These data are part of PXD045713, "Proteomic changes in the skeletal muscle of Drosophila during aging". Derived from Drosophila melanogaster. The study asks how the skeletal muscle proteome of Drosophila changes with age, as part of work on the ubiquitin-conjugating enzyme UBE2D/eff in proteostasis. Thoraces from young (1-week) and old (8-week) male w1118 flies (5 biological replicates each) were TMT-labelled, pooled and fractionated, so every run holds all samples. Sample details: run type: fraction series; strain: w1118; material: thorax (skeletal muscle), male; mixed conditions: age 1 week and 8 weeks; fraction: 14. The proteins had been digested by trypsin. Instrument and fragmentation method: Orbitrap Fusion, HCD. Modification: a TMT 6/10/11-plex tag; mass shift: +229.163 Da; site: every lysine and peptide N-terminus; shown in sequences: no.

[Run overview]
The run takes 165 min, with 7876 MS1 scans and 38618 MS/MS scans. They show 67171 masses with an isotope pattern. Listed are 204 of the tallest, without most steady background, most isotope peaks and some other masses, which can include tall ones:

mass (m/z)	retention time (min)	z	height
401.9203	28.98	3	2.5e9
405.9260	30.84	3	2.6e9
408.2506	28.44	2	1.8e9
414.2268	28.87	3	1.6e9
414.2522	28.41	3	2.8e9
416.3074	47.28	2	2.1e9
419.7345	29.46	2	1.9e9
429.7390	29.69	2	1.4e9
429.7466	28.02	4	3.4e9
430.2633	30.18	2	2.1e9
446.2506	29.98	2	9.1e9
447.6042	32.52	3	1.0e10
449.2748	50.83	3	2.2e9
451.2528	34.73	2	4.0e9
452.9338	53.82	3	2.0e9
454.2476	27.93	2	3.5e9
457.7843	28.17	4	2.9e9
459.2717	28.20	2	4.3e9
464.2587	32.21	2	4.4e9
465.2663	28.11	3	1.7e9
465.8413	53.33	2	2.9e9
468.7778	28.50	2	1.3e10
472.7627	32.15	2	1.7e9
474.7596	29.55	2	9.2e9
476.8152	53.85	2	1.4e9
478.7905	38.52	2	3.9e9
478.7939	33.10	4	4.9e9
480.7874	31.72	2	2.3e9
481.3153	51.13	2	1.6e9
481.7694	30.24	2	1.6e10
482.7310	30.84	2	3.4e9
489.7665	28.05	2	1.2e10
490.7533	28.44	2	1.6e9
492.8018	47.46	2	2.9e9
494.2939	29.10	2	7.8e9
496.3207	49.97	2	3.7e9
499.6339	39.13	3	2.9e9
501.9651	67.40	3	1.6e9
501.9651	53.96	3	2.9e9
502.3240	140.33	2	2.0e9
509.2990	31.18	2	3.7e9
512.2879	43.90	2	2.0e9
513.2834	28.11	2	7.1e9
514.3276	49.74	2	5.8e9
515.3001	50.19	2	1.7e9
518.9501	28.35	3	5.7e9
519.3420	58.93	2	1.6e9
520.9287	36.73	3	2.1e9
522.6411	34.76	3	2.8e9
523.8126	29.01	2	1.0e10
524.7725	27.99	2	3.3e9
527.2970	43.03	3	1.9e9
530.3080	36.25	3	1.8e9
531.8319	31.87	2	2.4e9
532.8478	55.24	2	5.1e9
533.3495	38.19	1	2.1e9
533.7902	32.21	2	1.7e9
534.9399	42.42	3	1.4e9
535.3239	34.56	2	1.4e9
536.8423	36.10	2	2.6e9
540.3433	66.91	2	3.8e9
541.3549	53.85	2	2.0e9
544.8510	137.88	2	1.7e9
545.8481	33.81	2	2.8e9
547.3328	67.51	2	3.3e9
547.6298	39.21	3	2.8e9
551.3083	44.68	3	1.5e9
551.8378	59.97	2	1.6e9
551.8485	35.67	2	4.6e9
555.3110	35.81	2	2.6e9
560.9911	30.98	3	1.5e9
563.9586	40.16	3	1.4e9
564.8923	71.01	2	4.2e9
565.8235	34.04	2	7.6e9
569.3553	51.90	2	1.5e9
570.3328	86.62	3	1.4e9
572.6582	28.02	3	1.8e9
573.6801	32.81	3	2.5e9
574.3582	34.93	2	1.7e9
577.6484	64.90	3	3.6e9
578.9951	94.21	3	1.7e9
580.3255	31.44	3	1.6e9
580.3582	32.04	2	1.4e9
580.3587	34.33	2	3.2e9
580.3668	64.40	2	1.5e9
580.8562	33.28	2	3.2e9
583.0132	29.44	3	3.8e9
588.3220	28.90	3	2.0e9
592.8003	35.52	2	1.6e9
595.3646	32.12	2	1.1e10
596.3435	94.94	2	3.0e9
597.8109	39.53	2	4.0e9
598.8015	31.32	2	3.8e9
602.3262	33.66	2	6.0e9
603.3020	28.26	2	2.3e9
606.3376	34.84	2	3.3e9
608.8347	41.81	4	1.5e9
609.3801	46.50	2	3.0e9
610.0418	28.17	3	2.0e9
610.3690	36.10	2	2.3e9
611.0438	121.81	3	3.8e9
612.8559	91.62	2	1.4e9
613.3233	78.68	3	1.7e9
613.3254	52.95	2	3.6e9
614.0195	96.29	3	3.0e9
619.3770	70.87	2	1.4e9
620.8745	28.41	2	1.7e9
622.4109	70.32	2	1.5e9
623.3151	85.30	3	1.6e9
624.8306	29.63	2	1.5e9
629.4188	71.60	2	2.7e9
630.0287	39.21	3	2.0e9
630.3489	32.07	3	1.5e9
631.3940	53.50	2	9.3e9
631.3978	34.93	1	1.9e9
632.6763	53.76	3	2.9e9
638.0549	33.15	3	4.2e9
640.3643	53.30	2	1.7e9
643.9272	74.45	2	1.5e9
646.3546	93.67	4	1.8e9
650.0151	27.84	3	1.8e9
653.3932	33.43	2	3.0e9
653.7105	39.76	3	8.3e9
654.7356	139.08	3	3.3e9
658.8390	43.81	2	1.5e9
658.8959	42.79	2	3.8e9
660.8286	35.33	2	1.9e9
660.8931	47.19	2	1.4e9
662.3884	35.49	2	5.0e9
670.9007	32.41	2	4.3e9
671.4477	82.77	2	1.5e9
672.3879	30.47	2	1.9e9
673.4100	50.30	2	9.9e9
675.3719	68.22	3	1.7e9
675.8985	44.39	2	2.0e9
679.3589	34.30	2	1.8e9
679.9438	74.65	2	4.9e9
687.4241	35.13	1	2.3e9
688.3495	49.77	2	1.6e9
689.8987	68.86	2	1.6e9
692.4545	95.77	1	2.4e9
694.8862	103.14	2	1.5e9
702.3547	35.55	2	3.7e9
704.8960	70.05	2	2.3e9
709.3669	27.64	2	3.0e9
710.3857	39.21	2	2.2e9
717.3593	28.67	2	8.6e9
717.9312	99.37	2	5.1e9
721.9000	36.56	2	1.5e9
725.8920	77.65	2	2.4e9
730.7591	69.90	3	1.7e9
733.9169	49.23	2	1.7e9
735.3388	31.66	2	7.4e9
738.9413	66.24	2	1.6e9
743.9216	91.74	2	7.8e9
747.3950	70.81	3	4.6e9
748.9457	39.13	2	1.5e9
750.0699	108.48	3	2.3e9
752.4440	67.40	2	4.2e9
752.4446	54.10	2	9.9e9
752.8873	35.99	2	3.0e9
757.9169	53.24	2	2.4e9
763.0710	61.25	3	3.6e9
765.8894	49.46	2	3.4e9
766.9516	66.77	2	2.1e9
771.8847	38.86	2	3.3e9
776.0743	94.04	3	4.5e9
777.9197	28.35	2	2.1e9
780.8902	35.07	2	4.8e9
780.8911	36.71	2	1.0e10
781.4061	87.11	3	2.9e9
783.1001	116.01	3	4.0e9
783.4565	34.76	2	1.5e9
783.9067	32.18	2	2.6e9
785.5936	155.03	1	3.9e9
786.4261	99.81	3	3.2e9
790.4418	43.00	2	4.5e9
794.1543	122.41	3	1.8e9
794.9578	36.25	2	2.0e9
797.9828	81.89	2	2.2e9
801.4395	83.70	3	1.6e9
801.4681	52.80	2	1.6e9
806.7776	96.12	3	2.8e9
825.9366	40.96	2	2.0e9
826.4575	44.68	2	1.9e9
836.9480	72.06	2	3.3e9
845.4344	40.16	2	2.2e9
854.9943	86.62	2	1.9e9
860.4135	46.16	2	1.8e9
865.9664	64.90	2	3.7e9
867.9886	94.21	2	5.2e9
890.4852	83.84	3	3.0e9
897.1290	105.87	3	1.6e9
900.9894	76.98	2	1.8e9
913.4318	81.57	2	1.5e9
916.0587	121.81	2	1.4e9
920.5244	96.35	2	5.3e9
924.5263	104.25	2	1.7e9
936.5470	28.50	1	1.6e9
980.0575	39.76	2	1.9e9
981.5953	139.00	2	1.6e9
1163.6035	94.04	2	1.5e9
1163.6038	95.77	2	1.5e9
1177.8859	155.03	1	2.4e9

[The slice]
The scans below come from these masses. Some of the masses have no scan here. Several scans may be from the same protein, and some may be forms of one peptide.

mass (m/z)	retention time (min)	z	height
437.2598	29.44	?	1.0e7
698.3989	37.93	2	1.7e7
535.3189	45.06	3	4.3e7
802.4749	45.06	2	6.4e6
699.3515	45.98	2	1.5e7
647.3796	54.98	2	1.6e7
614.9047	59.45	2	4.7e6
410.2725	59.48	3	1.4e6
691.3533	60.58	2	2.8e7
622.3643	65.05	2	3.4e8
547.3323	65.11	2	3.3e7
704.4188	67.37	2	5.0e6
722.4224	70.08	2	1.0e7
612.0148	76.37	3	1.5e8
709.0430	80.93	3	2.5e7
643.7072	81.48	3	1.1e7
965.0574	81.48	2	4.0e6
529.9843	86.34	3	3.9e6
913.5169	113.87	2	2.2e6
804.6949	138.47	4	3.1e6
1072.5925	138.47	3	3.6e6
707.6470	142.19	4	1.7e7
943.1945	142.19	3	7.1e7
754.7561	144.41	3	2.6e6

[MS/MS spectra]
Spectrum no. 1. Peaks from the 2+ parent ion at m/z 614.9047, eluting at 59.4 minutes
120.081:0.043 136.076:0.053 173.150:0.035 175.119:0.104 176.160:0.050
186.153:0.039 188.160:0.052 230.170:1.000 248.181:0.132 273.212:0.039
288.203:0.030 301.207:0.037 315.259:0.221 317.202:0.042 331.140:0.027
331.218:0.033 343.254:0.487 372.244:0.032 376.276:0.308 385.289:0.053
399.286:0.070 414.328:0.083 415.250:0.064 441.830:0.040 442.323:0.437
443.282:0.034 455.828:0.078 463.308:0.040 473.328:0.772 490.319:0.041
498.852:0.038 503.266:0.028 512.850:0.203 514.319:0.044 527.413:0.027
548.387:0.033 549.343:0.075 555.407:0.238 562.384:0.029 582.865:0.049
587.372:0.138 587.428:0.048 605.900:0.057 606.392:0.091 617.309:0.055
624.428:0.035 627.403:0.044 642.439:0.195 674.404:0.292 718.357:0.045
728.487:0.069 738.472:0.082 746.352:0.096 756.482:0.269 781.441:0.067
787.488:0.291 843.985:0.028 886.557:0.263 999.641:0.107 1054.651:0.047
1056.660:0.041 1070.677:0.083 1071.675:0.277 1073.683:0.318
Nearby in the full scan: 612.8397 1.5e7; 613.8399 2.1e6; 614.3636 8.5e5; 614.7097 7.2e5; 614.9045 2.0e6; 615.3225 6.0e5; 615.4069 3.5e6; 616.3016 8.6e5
Peak identities: 376.28 y1; 473.33 y2; 587.37 y3; 674.40 y4; 787.49 y5; 886.56 y6; 343.25 b1; 442.32 b2; 555.41 b3; 642.44 b4; 756.48 b5; 624.43 b4-18; 738.47 b5-18; 315.26 a1; 414.33 a2; 527.41 a3; 728.49 a5; 605.90 prec-18^2+; 606.39 prec-17^2+; 230.17 cleaved tag
Top candidate: LVLSNPK
P(correct): 99%

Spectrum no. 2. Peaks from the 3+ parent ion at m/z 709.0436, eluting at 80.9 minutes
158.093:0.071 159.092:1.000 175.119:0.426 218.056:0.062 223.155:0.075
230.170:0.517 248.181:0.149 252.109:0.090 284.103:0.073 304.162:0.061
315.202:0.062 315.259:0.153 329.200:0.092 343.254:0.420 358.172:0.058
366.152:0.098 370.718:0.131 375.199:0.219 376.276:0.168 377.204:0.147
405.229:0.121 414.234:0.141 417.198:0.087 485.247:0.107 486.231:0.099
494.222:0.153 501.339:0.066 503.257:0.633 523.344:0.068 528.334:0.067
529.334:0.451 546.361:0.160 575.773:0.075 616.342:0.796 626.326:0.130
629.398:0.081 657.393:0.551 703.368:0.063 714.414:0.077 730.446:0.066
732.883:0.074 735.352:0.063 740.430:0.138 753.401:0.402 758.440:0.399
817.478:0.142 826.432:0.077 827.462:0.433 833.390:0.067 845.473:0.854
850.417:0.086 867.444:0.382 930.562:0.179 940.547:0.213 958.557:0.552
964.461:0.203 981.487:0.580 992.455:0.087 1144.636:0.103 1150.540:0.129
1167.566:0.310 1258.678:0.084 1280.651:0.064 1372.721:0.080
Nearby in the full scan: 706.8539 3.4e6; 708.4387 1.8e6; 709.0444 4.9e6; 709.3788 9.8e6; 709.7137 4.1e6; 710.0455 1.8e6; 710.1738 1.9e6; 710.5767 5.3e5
Peak identities: 175.12 y1; 304.16 y2; 375.20 y3; 503.26 y4; 616.34 y5; 753.40 y6; 377.20 y6^2+; 867.44 y7; 981.49 y8; 1167.57 y9; 1280.65 y10; 343.25 b1; 529.33 b2; 657.39 b3; 758.44 b4; 845.47 b5; 958.56 b6; 1144.64 b7; 1258.68 b8; 1372.72 b9; 158.09 y1-17; 358.17 y3-17; 485.25 y4-18; 486.23 y4-17; 850.42 y7-17; 964.46 y8-17; 1150.54 y9-17; 575.77 y9-17^2+; 740.43 b4-18; 827.46 b5-18; 940.55 b6-18; 315.26 a1; 501.34 a2; 629.40 a3; 730.45 a4; 817.48 a5; 930.56 a6; 703.37 prec-17^3+; 252.11 int NH; 366.15 int NNH; 159.09 Imm-W; 230.17 cleaved tag
Top candidate: LWQTSLWNNHIQAER
P(correct): 99%

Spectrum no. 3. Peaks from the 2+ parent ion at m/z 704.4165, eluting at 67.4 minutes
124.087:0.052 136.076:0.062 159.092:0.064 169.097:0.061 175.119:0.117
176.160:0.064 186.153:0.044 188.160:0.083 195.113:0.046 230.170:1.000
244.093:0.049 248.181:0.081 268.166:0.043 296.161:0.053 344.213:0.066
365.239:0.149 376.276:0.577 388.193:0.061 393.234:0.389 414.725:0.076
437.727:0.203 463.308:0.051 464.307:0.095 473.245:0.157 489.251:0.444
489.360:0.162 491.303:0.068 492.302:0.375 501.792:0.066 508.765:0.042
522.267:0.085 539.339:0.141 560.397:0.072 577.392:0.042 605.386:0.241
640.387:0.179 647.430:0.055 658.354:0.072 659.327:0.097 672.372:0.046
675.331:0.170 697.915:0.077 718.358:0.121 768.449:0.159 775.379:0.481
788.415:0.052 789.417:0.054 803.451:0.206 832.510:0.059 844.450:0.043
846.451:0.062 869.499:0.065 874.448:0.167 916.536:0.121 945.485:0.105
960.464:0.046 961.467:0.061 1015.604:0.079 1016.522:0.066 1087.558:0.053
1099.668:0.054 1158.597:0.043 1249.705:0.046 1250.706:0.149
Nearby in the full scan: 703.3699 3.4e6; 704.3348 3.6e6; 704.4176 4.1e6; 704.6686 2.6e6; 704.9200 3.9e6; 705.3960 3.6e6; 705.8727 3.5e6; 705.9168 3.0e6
Peak identities: 376.28 y1; 539.34 y2; 640.39 y3; 803.45 y4; 916.54 y5; 1015.60 y6; 393.23 b1; 492.30 b2; 605.39 b3; 768.45 b4; 869.50 b5; 365.24 a1; 464.31 a2; 577.39 a3; 136.08 Imm-Y; 230.17 cleaved tag
Top candidate: YVIYTYK
P(correct): 99%
Likely also present: GSDWLGDQDAIHYM(ox)TR, 3+, precursor 704.00. Ions: 175.12 y1; 489.25 b3; 675.33 b4; 788.42 b5; 960.46 b7

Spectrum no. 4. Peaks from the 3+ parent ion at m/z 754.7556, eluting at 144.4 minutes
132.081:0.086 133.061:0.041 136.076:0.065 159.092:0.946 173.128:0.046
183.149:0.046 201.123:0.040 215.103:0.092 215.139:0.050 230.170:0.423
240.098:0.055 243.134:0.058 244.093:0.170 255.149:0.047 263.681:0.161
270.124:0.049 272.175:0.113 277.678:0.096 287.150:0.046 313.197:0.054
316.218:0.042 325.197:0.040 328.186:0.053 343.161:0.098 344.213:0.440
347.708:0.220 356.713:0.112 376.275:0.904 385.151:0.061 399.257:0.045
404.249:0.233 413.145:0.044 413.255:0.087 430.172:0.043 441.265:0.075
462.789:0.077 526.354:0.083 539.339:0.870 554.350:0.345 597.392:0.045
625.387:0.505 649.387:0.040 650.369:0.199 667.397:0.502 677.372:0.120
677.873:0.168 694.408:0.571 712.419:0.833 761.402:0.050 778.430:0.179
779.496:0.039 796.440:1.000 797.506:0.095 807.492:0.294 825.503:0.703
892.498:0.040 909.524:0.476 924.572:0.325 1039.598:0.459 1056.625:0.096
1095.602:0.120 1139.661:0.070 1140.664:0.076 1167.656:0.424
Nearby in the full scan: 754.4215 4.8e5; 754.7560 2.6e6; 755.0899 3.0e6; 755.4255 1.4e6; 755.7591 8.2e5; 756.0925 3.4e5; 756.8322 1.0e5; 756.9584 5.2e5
Peak identities: 376.28 y1; 539.34 y2; 667.40 y3; 796.44 y4; 909.52 y5; 1095.60 y6; 344.21 b1; 441.27 b2; 554.35 b3; 625.39 b4; 712.42 b5; 825.50 b6; 924.57 b7; 1039.60 b8; 1167.66 b9; 649.39 y3-18; 650.37 y3-17; 778.43 y4-18; 892.50 y5-17; 694.41 b5-18; 807.49 b6-18; 316.22 a1; 526.35 a3; 597.39 a4; 797.51 a6; 1139.66 a9; 173.13 int SI-28; 201.12 int SI; 215.10 int VD; 215.14 int IE-28; 243.13 int IE; 244.09 int DQ; 328.19 int IVD; 343.16 int VDQ; 430.17 int DQW; 136.08 Imm-Y; 159.09 Imm-W; 230.17 cleaved tag; 1140.66 a9 isotope
Top candidate: NPIASIVDQWIEQYK
P(correct): 99%

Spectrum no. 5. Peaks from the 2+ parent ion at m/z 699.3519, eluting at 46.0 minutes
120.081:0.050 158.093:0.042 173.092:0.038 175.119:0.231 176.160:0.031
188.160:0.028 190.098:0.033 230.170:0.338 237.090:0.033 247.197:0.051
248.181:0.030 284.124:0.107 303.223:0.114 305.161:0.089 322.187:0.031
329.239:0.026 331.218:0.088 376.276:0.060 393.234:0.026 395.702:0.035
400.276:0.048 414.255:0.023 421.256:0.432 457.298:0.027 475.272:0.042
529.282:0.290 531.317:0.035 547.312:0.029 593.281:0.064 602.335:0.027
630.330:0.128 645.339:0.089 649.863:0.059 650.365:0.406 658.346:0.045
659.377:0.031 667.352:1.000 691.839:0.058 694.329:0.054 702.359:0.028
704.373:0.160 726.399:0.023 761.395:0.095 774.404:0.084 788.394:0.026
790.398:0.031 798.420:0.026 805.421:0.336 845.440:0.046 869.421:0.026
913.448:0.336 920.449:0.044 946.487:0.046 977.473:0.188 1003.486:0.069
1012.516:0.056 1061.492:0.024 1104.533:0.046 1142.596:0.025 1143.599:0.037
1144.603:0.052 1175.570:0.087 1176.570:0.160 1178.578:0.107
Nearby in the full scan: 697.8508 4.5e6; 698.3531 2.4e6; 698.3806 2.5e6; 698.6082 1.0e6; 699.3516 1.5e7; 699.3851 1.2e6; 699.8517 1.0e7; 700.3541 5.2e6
Peak identities: 175.12 y1; 322.19 y2; 421.26 y3; 704.37 y6; 805.42 y7; 920.45 y8; 331.22 b1; 593.28 b3; 694.33 b4; 158.09 y1-17; 305.16 y2-17; 788.39 y7-17; 1003.49 y9-64; 414.26 b2-64; 529.28 b3-64; 630.33 b4-64; 798.42 b6-64; 913.45 b7-64; 1012.52 b8-64; 303.22 a1; 667.35 prec-64^2+; 284.12 int PAD; 120.08 Imm-F; 230.17 cleaved tag
Top candidate: TM(ox)DTPADVFR
P(correct): 99%

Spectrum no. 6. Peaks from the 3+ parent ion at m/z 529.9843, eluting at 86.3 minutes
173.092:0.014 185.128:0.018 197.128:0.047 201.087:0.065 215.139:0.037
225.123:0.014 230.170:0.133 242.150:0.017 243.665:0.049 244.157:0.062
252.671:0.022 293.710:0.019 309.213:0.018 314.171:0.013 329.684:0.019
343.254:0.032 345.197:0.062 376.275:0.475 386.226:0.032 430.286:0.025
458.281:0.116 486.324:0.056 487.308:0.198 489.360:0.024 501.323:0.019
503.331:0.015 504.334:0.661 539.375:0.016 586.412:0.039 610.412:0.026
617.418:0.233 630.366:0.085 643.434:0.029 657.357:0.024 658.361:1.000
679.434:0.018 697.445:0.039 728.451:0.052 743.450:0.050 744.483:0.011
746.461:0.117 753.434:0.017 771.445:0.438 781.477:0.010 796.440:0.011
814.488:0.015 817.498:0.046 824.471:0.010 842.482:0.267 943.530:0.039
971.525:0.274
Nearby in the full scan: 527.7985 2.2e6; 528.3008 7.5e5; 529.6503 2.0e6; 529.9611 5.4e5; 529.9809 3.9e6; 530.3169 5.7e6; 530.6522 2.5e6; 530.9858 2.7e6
Peak identities: 376.28 y1; 504.33 y2; 252.67 y2^2+; 617.42 y3; 309.21 y3^2+; 746.46 y4; 817.50 y5; 345.20 b1; 458.28 b2; 658.36 b4; 771.45 b5; 842.48 b6; 971.53 b7; 486.32 y2-18; 487.31 y2-17; 244.16 y2-17^2+; 728.45 y4-18; 753.43 b5-18; 824.47 b6-18; 430.29 a2; 501.32 a3; 630.37 a4; 743.45 a5; 814.49 a6; 943.53 a7; 173.09 int AE-28; 185.13 int LA; 201.09 int AE; 242.15 int IQ; 314.17 int LAE; 230.17 cleaved tag
Top candidate: DLAELAEIQK
P(correct): 99%

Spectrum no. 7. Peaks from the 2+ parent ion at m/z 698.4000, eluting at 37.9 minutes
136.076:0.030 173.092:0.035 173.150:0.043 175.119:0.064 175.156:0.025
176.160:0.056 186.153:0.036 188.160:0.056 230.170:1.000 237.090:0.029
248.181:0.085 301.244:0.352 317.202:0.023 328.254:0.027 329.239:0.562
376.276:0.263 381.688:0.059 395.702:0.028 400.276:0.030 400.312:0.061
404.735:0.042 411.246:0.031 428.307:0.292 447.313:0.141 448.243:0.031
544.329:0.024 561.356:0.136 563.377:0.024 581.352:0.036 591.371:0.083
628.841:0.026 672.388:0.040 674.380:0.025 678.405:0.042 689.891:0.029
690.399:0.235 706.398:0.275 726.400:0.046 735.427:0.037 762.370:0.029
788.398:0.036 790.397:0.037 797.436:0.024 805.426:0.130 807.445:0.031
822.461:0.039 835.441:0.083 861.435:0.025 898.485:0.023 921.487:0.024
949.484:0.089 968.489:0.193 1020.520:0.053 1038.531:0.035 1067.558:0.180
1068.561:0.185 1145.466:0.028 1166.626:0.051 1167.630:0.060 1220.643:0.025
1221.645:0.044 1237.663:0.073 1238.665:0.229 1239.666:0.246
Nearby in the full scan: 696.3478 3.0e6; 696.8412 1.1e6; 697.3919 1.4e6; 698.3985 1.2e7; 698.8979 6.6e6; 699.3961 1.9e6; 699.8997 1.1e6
Peak identities: 376.28 y1; 447.31 y2; 561.36 y3; 690.40 y4; 805.43 y5; 968.49 y6; 1067.56 y7; 329.24 b1; 428.31 b2; 591.37 b3; 706.40 b4; 835.44 b5; 949.48 b6; 1020.52 b7; 544.33 y3-17; 672.39 y4-18; 788.40 y5-17; 301.24 a1; 400.31 a2; 563.38 a3; 678.41 a4; 807.45 a5; 921.49 a6; 689.89 prec-17^2+; 136.08 Imm-Y; 230.17 cleaved tag; 1068.56 y7 isotope
Top candidate: VVYDENAK
P(correct): 99%

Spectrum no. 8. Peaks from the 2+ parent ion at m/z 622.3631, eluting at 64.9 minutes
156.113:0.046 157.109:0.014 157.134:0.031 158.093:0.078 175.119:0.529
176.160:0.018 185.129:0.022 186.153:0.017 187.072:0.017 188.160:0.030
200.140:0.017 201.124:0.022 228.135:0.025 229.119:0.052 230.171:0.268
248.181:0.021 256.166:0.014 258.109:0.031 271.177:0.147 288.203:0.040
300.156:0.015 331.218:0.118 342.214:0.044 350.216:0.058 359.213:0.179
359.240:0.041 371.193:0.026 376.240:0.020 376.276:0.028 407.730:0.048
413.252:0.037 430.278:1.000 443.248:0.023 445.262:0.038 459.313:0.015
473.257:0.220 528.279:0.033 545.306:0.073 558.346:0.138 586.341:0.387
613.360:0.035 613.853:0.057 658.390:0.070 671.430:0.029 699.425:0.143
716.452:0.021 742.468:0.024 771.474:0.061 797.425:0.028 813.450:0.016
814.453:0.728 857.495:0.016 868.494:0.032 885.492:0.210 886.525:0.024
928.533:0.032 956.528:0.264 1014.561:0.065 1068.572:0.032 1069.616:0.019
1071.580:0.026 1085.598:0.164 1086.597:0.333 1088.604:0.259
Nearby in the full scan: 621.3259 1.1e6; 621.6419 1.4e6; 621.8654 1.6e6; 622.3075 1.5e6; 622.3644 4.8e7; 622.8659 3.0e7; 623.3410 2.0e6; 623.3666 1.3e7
Peak identities: 175.12 y1; 288.20 y2; 359.24 y3; 430.28 y4; 545.31 y5; 658.39 y6; 771.47 y7; 359.21 b1; 473.26 b2; 586.34 b3; 699.43 b4; 814.45 b5; 885.49 b6; 956.53 b7; 1069.62 b8; 157.11 y1-18; 158.09 y1-17; 271.18 y2-17; 342.21 y3-17; 413.25 y4-17; 528.28 y5-17; 868.49 y8-17; 797.43 b5-17; 331.22 a1; 445.26 a2; 558.35 a3; 671.43 a4; 857.50 a6; 928.53 a7; 613.36 prec-18^2+; 613.85 prec-17^2+; 157.13 int AI-28; 185.13 int AI; 187.07 int DA; 200.14 int NL-28; 201.12 int ID-28; 228.14 int NL; 229.12 int ID; 256.17 int AAI; 258.11 int DAA; 300.16 int IDA; 371.19 int IDAA; 230.17 cleaved tag
Top candidate: ENLIDAAIR
P(correct): 99%

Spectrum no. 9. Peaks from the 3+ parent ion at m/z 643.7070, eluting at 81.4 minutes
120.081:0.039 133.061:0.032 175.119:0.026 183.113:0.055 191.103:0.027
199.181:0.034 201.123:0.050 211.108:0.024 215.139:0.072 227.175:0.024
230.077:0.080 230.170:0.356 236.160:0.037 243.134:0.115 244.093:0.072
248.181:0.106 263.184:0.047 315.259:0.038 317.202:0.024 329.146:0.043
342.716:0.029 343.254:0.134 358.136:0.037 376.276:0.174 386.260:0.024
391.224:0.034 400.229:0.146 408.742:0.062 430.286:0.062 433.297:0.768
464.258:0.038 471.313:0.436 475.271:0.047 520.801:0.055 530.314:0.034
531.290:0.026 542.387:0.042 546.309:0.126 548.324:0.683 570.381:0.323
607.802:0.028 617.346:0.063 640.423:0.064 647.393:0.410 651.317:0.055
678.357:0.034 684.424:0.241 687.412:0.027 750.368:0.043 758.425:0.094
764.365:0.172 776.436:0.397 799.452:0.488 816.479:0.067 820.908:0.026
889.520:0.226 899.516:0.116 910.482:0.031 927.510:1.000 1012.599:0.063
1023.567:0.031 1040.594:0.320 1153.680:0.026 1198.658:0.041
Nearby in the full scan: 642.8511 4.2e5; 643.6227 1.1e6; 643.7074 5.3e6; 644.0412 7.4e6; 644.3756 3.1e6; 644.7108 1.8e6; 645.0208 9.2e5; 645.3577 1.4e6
Peak identities: 376.28 y1; 433.30 y2; 548.32 y3; 647.39 y4; 776.44 y5; 889.52 y6; 343.25 b1; 471.31 b2; 570.38 b3; 684.42 b4; 799.45 b5; 927.51 b6; 1040.59 b7; 1153.68 b8; 530.31 y3-18; 758.43 y5-18; 910.48 b6-17; 1023.57 b7-17; 315.26 a1; 542.39 a3; 899.52 a6; 1012.60 a7; 199.18 int II-28; 215.14 int IE-28; 227.18 int II; 230.08 int ND; 243.13 int IE; 244.09 int DQ; 329.15 int VND; 358.14 int NDQ; 230.17 cleaved tag
Top candidate: IQVNDQIIEVDGK
P(correct): 99%

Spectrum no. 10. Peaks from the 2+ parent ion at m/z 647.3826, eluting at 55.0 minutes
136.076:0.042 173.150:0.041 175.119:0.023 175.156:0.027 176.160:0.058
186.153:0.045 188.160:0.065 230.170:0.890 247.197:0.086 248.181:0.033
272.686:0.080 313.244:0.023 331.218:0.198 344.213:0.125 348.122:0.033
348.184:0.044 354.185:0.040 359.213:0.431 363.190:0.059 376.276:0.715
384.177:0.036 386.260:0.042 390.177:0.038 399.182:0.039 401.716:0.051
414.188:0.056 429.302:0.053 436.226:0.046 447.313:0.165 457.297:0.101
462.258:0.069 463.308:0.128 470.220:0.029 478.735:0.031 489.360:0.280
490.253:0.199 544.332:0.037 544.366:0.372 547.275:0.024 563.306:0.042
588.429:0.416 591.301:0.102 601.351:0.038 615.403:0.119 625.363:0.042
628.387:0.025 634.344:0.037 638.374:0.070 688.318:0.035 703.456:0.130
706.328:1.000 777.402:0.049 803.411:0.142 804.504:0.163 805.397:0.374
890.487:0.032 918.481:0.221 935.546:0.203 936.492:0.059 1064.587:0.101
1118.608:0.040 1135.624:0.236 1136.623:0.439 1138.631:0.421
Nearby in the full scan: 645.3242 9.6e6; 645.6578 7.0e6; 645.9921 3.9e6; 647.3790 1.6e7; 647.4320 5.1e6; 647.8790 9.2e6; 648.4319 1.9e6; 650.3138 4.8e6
Peak identities: 376.28 y1; 489.36 y2; 588.43 y3; 703.46 y4; 804.50 y5; 935.55 y6; 359.21 b1; 490.25 b2; 591.30 b3; 706.33 b4; 805.40 b5; 918.48 b6; 688.32 b4-18; 331.22 a1; 462.26 a2; 563.31 a3; 777.40 a5; 890.49 a6; 638.37 prec-18^2+; 348.12 int MTD; 230.17 cleaved tag
Top candidate: EMTDVLK
P(correct): 90%

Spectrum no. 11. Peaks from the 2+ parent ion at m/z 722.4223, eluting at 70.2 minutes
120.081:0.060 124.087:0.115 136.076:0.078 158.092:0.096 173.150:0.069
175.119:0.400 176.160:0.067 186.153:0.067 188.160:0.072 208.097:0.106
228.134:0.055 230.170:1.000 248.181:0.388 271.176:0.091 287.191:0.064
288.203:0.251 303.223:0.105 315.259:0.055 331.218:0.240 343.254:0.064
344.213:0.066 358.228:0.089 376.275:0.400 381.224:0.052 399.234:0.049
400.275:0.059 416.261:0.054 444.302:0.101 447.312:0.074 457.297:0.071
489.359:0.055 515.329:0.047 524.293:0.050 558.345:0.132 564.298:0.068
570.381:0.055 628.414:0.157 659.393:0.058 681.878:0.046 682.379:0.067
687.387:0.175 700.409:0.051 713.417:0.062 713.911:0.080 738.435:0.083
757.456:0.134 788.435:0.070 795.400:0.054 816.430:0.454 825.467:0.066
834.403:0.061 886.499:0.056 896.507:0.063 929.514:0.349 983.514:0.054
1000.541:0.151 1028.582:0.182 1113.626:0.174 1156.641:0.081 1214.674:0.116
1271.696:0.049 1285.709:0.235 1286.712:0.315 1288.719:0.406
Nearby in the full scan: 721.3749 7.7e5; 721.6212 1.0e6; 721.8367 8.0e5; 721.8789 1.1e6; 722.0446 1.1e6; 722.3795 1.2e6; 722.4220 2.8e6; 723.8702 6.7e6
Peak identities: 175.12 y1; 288.20 y2; 416.26 y3; 515.33 y4; 628.41 y5; 757.46 y6; 886.50 y7; 1000.54 y8; 1113.63 y9; 331.22 b1; 444.30 b2; 558.35 b3; 687.39 b4; 816.43 b5; 929.51 b6; 1028.58 b7; 1156.64 b8; 158.09 y1-17; 271.18 y2-17; 399.23 y3-17; 983.51 y8-17; 303.22 a1; 659.39 a4; 788.44 a5; 713.42 prec-18^2+; 713.91 prec-17^2+; 228.13 int LN; 230.17 cleaved tag
Top candidate: TLNEELVQLR
P(correct): 99%

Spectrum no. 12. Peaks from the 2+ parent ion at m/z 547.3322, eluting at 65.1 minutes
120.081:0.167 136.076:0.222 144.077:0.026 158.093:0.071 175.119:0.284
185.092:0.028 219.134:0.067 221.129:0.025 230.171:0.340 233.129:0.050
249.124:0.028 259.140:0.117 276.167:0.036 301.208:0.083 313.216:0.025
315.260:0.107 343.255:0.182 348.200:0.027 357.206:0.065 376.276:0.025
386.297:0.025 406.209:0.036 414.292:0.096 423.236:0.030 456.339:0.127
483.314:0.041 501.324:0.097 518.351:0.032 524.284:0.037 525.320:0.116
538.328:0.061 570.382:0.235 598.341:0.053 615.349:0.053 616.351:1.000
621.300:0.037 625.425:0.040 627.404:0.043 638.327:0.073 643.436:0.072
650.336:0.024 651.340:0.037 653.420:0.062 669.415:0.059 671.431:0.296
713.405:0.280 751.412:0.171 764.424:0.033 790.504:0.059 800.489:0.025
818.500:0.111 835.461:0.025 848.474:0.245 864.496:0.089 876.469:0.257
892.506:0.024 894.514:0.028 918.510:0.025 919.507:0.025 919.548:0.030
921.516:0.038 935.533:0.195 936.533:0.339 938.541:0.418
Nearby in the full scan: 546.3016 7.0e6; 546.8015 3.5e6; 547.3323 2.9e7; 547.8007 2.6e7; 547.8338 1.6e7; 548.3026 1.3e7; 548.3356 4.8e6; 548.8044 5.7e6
Peak identities: 175.12 y1; 276.17 y2; 423.24 y3; 524.28 y4; 638.33 y5; 751.41 y6; 343.26 b1; 456.34 b2; 570.38 b3; 671.43 b4; 818.50 b5; 919.55 b6; 158.09 y1-17; 259.14 y2-17; 406.21 y3-17; 621.30 y5-17; 653.42 b4-18; 800.49 b5-18; 315.26 a1; 643.44 a4; 790.50 a5; 538.33 prec-18^2+; 120.08 Imm-F; 230.17 cleaved tag
Top candidate: LLNTFTR
P(correct): 99%

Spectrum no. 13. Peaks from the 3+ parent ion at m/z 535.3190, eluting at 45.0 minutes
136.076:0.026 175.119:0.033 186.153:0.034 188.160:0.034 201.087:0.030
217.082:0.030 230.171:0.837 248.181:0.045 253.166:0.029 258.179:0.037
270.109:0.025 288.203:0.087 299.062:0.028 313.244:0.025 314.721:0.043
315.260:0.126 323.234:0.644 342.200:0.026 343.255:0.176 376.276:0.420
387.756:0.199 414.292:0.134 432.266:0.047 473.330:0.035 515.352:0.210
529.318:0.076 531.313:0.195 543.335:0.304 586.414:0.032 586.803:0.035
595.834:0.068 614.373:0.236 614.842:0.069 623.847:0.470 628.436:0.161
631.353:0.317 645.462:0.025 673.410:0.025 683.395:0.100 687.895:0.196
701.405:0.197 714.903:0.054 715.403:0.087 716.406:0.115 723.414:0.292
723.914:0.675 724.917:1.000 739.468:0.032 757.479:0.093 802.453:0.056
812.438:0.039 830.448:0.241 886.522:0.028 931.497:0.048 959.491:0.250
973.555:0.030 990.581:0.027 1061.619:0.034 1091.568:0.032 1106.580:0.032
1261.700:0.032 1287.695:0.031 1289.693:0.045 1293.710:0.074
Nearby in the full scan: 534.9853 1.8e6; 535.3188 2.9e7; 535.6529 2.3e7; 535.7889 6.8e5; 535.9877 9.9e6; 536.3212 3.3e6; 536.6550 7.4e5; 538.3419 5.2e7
Peak identities: 376.28 y1; 645.46 y3; 323.23 y3^2+; 387.76 y4^2+; 990.58 y6; 1061.62 y7; 531.31 y7^2+; 595.83 y8^2+; 1261.70 y9; 631.35 y9^2+; 343.26 b1; 414.29 b2; 543.34 b3; 614.37 b4; 701.41 b5; 830.45 b6; 959.49 b7; 614.84 b9^2+; 515.35 y2-17; 258.18 y2-17^2+; 628.44 y3-17; 314.72 y3-17^2+; 757.48 y4-17; 886.52 y5-17; 973.56 y6-17; 683.40 b5-18; 812.44 b6-18; 315.26 a1; 673.41 a5; 802.45 a6; 931.50 a7; 529.32 prec-18^3+; 201.09 int AE; 217.08 int SE; 230.17 cleaved tag
Top candidate: LAEASEELRK
P(correct): 99%

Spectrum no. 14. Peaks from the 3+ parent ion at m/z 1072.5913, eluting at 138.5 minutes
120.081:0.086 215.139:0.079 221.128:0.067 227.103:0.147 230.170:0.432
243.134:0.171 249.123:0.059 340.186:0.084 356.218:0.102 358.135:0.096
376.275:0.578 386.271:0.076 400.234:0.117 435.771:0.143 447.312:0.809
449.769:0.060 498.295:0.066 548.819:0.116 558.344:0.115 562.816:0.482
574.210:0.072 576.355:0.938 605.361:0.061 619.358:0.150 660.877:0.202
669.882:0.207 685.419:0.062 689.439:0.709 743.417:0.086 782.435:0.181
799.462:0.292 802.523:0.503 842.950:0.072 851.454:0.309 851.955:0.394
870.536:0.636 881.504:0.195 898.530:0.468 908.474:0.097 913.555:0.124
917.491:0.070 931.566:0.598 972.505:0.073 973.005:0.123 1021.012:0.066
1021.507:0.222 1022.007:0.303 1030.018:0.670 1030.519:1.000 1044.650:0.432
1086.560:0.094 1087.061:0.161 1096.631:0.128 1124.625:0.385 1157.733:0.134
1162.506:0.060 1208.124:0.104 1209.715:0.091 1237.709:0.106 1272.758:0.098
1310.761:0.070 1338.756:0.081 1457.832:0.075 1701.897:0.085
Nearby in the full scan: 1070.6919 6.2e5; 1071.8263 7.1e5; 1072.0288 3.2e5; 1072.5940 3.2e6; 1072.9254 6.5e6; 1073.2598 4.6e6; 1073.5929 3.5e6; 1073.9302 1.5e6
Peak identities: 376.28 y1; 447.31 y2; 576.36 y3; 689.44 y4; 802.52 y5; 931.57 y6; 1044.65 y7; 1157.73 y8; 1272.76 y9; 386.27 b1; 685.42 b4; 799.46 b5; 400.23 b5^2+; 898.53 b6; 449.77 b6^2+; 498.30 b7^2+; 1124.63 b8; 562.82 b8^2+; 1237.71 b9; 619.36 b9^2+; 1338.76 b10; 669.88 b10^2+; 743.42 b11^2+; 1701.90 b13; 851.45 b13^2+; 908.47 b14^2+; 972.51 b15^2+; 1030.02 b16^2+; 1086.56 b17^2+; 558.34 y3-18; 913.56 y6-18; 782.44 b5-17; 881.50 b6-17; 660.88 b10-18^2+; 1021.01 b16-18^2+; 1021.51 b16-17^2+; 870.54 a6; 1096.63 a8; 1209.72 a9; 1310.76 a10; 215.14 int IT; 221.13 int TF-28; 227.10 int PE; 243.13 int EI; 249.12 int TF; 340.19 int PEI; 356.22 int IIE; 358.14 int DNQ; 120.08 Imm-F; 230.17 cleaved tag; 851.96 b13^2+ isotope; 973.01 b15^2+ isotope; 1022.01 b16-17^2+ isotope; 1030.52 b16^2+ isotope; 1087.06 b17^2+ isotope
Top candidate: REGLNVPEITFTDNQDIIELIEAK
P(correct): 99%

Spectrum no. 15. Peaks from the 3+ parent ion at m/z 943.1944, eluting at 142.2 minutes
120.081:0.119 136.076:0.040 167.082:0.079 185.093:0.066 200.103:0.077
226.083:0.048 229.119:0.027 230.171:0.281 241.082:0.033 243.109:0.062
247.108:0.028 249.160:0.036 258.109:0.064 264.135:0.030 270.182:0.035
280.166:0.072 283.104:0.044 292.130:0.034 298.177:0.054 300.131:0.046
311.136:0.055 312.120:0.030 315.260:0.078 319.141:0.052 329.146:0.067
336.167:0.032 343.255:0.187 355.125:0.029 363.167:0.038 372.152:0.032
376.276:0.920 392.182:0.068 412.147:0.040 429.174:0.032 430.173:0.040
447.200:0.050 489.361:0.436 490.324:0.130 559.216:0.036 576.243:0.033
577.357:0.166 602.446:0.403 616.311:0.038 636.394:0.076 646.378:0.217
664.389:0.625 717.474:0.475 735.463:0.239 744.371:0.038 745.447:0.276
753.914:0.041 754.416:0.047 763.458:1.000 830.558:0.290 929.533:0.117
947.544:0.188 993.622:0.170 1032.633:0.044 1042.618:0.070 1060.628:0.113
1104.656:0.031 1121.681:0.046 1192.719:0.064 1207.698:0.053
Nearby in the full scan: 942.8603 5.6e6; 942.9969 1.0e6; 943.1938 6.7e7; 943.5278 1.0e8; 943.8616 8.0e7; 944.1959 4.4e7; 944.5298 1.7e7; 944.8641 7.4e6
Peak identities: 376.28 y1; 489.36 y2; 602.45 y3; 717.47 y4; 830.56 y5; 993.62 y6; 1121.68 y7; 1192.72 y8; 343.26 b1; 490.32 b2; 577.36 b3; 664.39 b4; 763.46 b5; 947.54 b7; 1060.63 b8; 1207.70 b9; 1104.66 y7-17; 646.38 b4-18; 745.45 b5-18; 929.53 b7-18; 1042.62 b8-18; 315.26 a1; 636.39 a4; 735.46 a5; 1032.63 a8; 167.08 int PS-18; 185.09 int PS; 200.10 int AQ; 229.12 int ID; 243.11 int NQ; 258.11 int QE; 264.14 int QY-28; 280.17 int PSI-18; 292.13 int QY; 298.18 int PSI; 300.13 int GNQ; 311.14 int QEA-18; 319.14 int FGN; 329.15 int QEA; 363.17 int AQY; 372.15 int NQE; 392.18 int YID; 429.17 int GNQE; 447.20 int FGNQ; 616.31 int PSIFGN; 120.08 Imm-F; 136.08 Imm-Y; 230.17 cleaved tag
Top candidate: IFSSVPSIFGNQEAQYIDLIK
P(correct): 99%

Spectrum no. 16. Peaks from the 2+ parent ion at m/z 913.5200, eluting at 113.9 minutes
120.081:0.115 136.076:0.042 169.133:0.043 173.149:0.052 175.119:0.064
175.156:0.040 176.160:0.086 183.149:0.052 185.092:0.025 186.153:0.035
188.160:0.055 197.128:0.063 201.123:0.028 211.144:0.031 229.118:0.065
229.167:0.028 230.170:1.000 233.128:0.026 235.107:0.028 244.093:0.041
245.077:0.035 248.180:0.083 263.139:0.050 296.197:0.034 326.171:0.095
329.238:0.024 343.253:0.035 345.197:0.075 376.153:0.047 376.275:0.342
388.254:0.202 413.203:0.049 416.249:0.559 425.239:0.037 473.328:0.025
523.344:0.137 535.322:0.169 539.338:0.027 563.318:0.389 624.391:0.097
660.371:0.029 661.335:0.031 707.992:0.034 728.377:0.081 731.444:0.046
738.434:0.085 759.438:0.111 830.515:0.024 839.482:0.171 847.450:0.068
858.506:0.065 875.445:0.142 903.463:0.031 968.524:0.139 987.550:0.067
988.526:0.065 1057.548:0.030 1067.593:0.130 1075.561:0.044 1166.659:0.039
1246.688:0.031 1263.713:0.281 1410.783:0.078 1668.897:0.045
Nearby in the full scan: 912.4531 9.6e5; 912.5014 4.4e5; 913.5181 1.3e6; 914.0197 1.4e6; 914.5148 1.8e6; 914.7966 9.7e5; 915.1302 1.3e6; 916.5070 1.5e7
Peak identities: 376.28 y1; 523.34 y2; 624.39 y3; 738.43 y4; 839.48 y5; 968.52 y6; 1067.59 y7; 1166.66 y8; 1263.71 y9; 1410.78 y10; 416.25 b1; 563.32 b2; 660.37 b3; 759.44 b4; 858.51 b5; 987.55 b6; 1246.69 y9-17; 388.25 a1; 535.32 a2; 731.44 a4; 830.52 a5; 169.13 int PV-28; 197.13 int PV; 201.12 int VE-28; 229.12 int VE; 296.20 int PVV; 425.24 int PVVE; 120.08 Imm-F; 230.17 cleaved tag
Top candidate: WFPVVETNTFK
P(correct): 99%

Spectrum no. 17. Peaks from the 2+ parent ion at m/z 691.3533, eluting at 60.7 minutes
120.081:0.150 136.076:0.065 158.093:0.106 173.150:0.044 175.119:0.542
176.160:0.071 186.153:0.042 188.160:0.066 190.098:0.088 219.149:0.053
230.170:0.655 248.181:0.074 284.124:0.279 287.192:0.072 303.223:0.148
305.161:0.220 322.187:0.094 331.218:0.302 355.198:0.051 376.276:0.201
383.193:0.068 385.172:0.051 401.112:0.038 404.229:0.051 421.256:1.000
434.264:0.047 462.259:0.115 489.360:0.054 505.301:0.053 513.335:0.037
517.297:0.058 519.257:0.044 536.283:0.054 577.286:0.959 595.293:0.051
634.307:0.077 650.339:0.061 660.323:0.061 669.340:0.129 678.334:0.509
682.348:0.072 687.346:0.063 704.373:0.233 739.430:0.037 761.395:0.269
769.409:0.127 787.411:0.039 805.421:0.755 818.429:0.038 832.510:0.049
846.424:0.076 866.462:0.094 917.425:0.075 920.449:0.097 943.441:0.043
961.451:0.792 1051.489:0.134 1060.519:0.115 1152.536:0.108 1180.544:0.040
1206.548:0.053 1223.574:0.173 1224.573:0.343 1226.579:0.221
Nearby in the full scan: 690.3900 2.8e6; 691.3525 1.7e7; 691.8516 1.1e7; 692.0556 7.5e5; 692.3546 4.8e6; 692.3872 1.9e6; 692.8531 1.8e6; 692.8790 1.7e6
Relative to scan 5, this peptide measures about 16.00 Da lighter. The peaks in common include scan 5's b1, y1, y2, y3, y6, y7 and y8. Moved by the same mass: scan 5's b3 to 577.29, b4 to 678.33.
Peak identities: 175.12 y1; 322.19 y2; 421.26 y3; 536.28 y4; 704.37 y6; 805.42 y7; 920.45 y8; 1051.49 y9; 331.22 b1; 462.26 b2; 577.29 b3; 678.33 b4; 846.42 b6; 961.45 b7; 1060.52 b8; 158.09 y1-17; 305.16 y2-17; 404.23 y3-17; 519.26 y4-17; 687.35 y6-17; 787.41 y7-18; 660.32 b4-18; 943.44 b7-18; 303.22 a1; 434.26 a2; 650.34 a4; 818.43 a6; 682.35 prec-18^2+; 284.12 int PAD; 383.19 int PADV; 385.17 int DTPA; 120.08 Imm-F; 230.17 cleaved tag
Top candidate: TMDTPADVFR
P(correct): 99%

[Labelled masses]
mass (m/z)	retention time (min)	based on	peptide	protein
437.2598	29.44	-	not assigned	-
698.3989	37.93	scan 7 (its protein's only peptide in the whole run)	VVYDENAK	LD45181p (Q9VFD1) (rests on one peptide)
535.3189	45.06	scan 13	LAEASEELRK	Uncharacterized protein, isoform D (M9PCE3)
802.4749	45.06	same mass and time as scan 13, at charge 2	LAEASEELRK	Uncharacterized protein, isoform D (M9PCE3)
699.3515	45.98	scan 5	TM(ox)DTPADVFR	GH03273p (Q961V9)
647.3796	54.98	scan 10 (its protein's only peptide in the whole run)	EMTDVLK	Spt5 (rests on one peptide)
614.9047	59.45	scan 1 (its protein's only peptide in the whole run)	LVLSNPK	waw (rests on one peptide)
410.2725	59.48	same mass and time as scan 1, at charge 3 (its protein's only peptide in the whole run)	LVLSNPK	waw (rests on one peptide)
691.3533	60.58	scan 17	TMDTPADVFR	GH03273p (Q961V9)
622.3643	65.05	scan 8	ENLIDAAIR	GH03273p (Q961V9)
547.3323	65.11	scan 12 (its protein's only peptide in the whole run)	LLNTFTR	kl-3 (rests on one peptide)
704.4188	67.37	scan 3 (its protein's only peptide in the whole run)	YVIYTYK	GMF (rests on one peptide)
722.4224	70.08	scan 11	TLNEELVQLR	Uncharacterized protein, isoform D (M9PCE3)
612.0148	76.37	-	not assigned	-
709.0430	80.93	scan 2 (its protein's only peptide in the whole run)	LWQTSLWNNHIQAER	boca (rests on one peptide)
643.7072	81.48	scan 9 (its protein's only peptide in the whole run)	IQVNDQIIEVDGK	Spn (rests on one peptide)
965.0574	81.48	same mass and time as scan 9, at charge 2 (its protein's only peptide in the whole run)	IQVNDQIIEVDGK	Spn (rests on one peptide)
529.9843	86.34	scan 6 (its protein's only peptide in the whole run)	DLAELAEIQK	Zinc finger CCCH domain-containing protein 14 (Q500Y6) (rests on one peptide)
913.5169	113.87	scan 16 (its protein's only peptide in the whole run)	WFPVVETNTFK	mbc (rests on one peptide)
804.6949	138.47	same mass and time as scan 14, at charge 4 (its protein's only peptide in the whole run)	REGLNVPEITFTDNQDIIELIEAK	jar (rests on one peptide)
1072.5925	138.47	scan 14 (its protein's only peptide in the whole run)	REGLNVPEITFTDNQDIIELIEAK	jar (rests on one peptide)
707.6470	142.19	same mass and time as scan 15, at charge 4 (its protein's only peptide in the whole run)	IFSSVPSIFGNQEAQYIDLIK	Karybeta3 (rests on one peptide)
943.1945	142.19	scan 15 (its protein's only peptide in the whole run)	IFSSVPSIFGNQEAQYIDLIK	Karybeta3 (rests on one peptide)
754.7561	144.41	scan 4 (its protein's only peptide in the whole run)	NPIASIVDQWIEQYK	SA1 (rests on one peptide)

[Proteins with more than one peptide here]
- Scans 5, 8 and 17: 2 peptides of GH03273p (CG8128, Q961V9). These scans cover residues 59-68 and 200-208 of its 330 residues.
- Scans 11 and 13: 2 peptides of Uncharacterized protein, isoform D (Dmel\CG18304, M9PCE3). These scans cover residues 837-846 and 1641-1650 of its 1901 residues.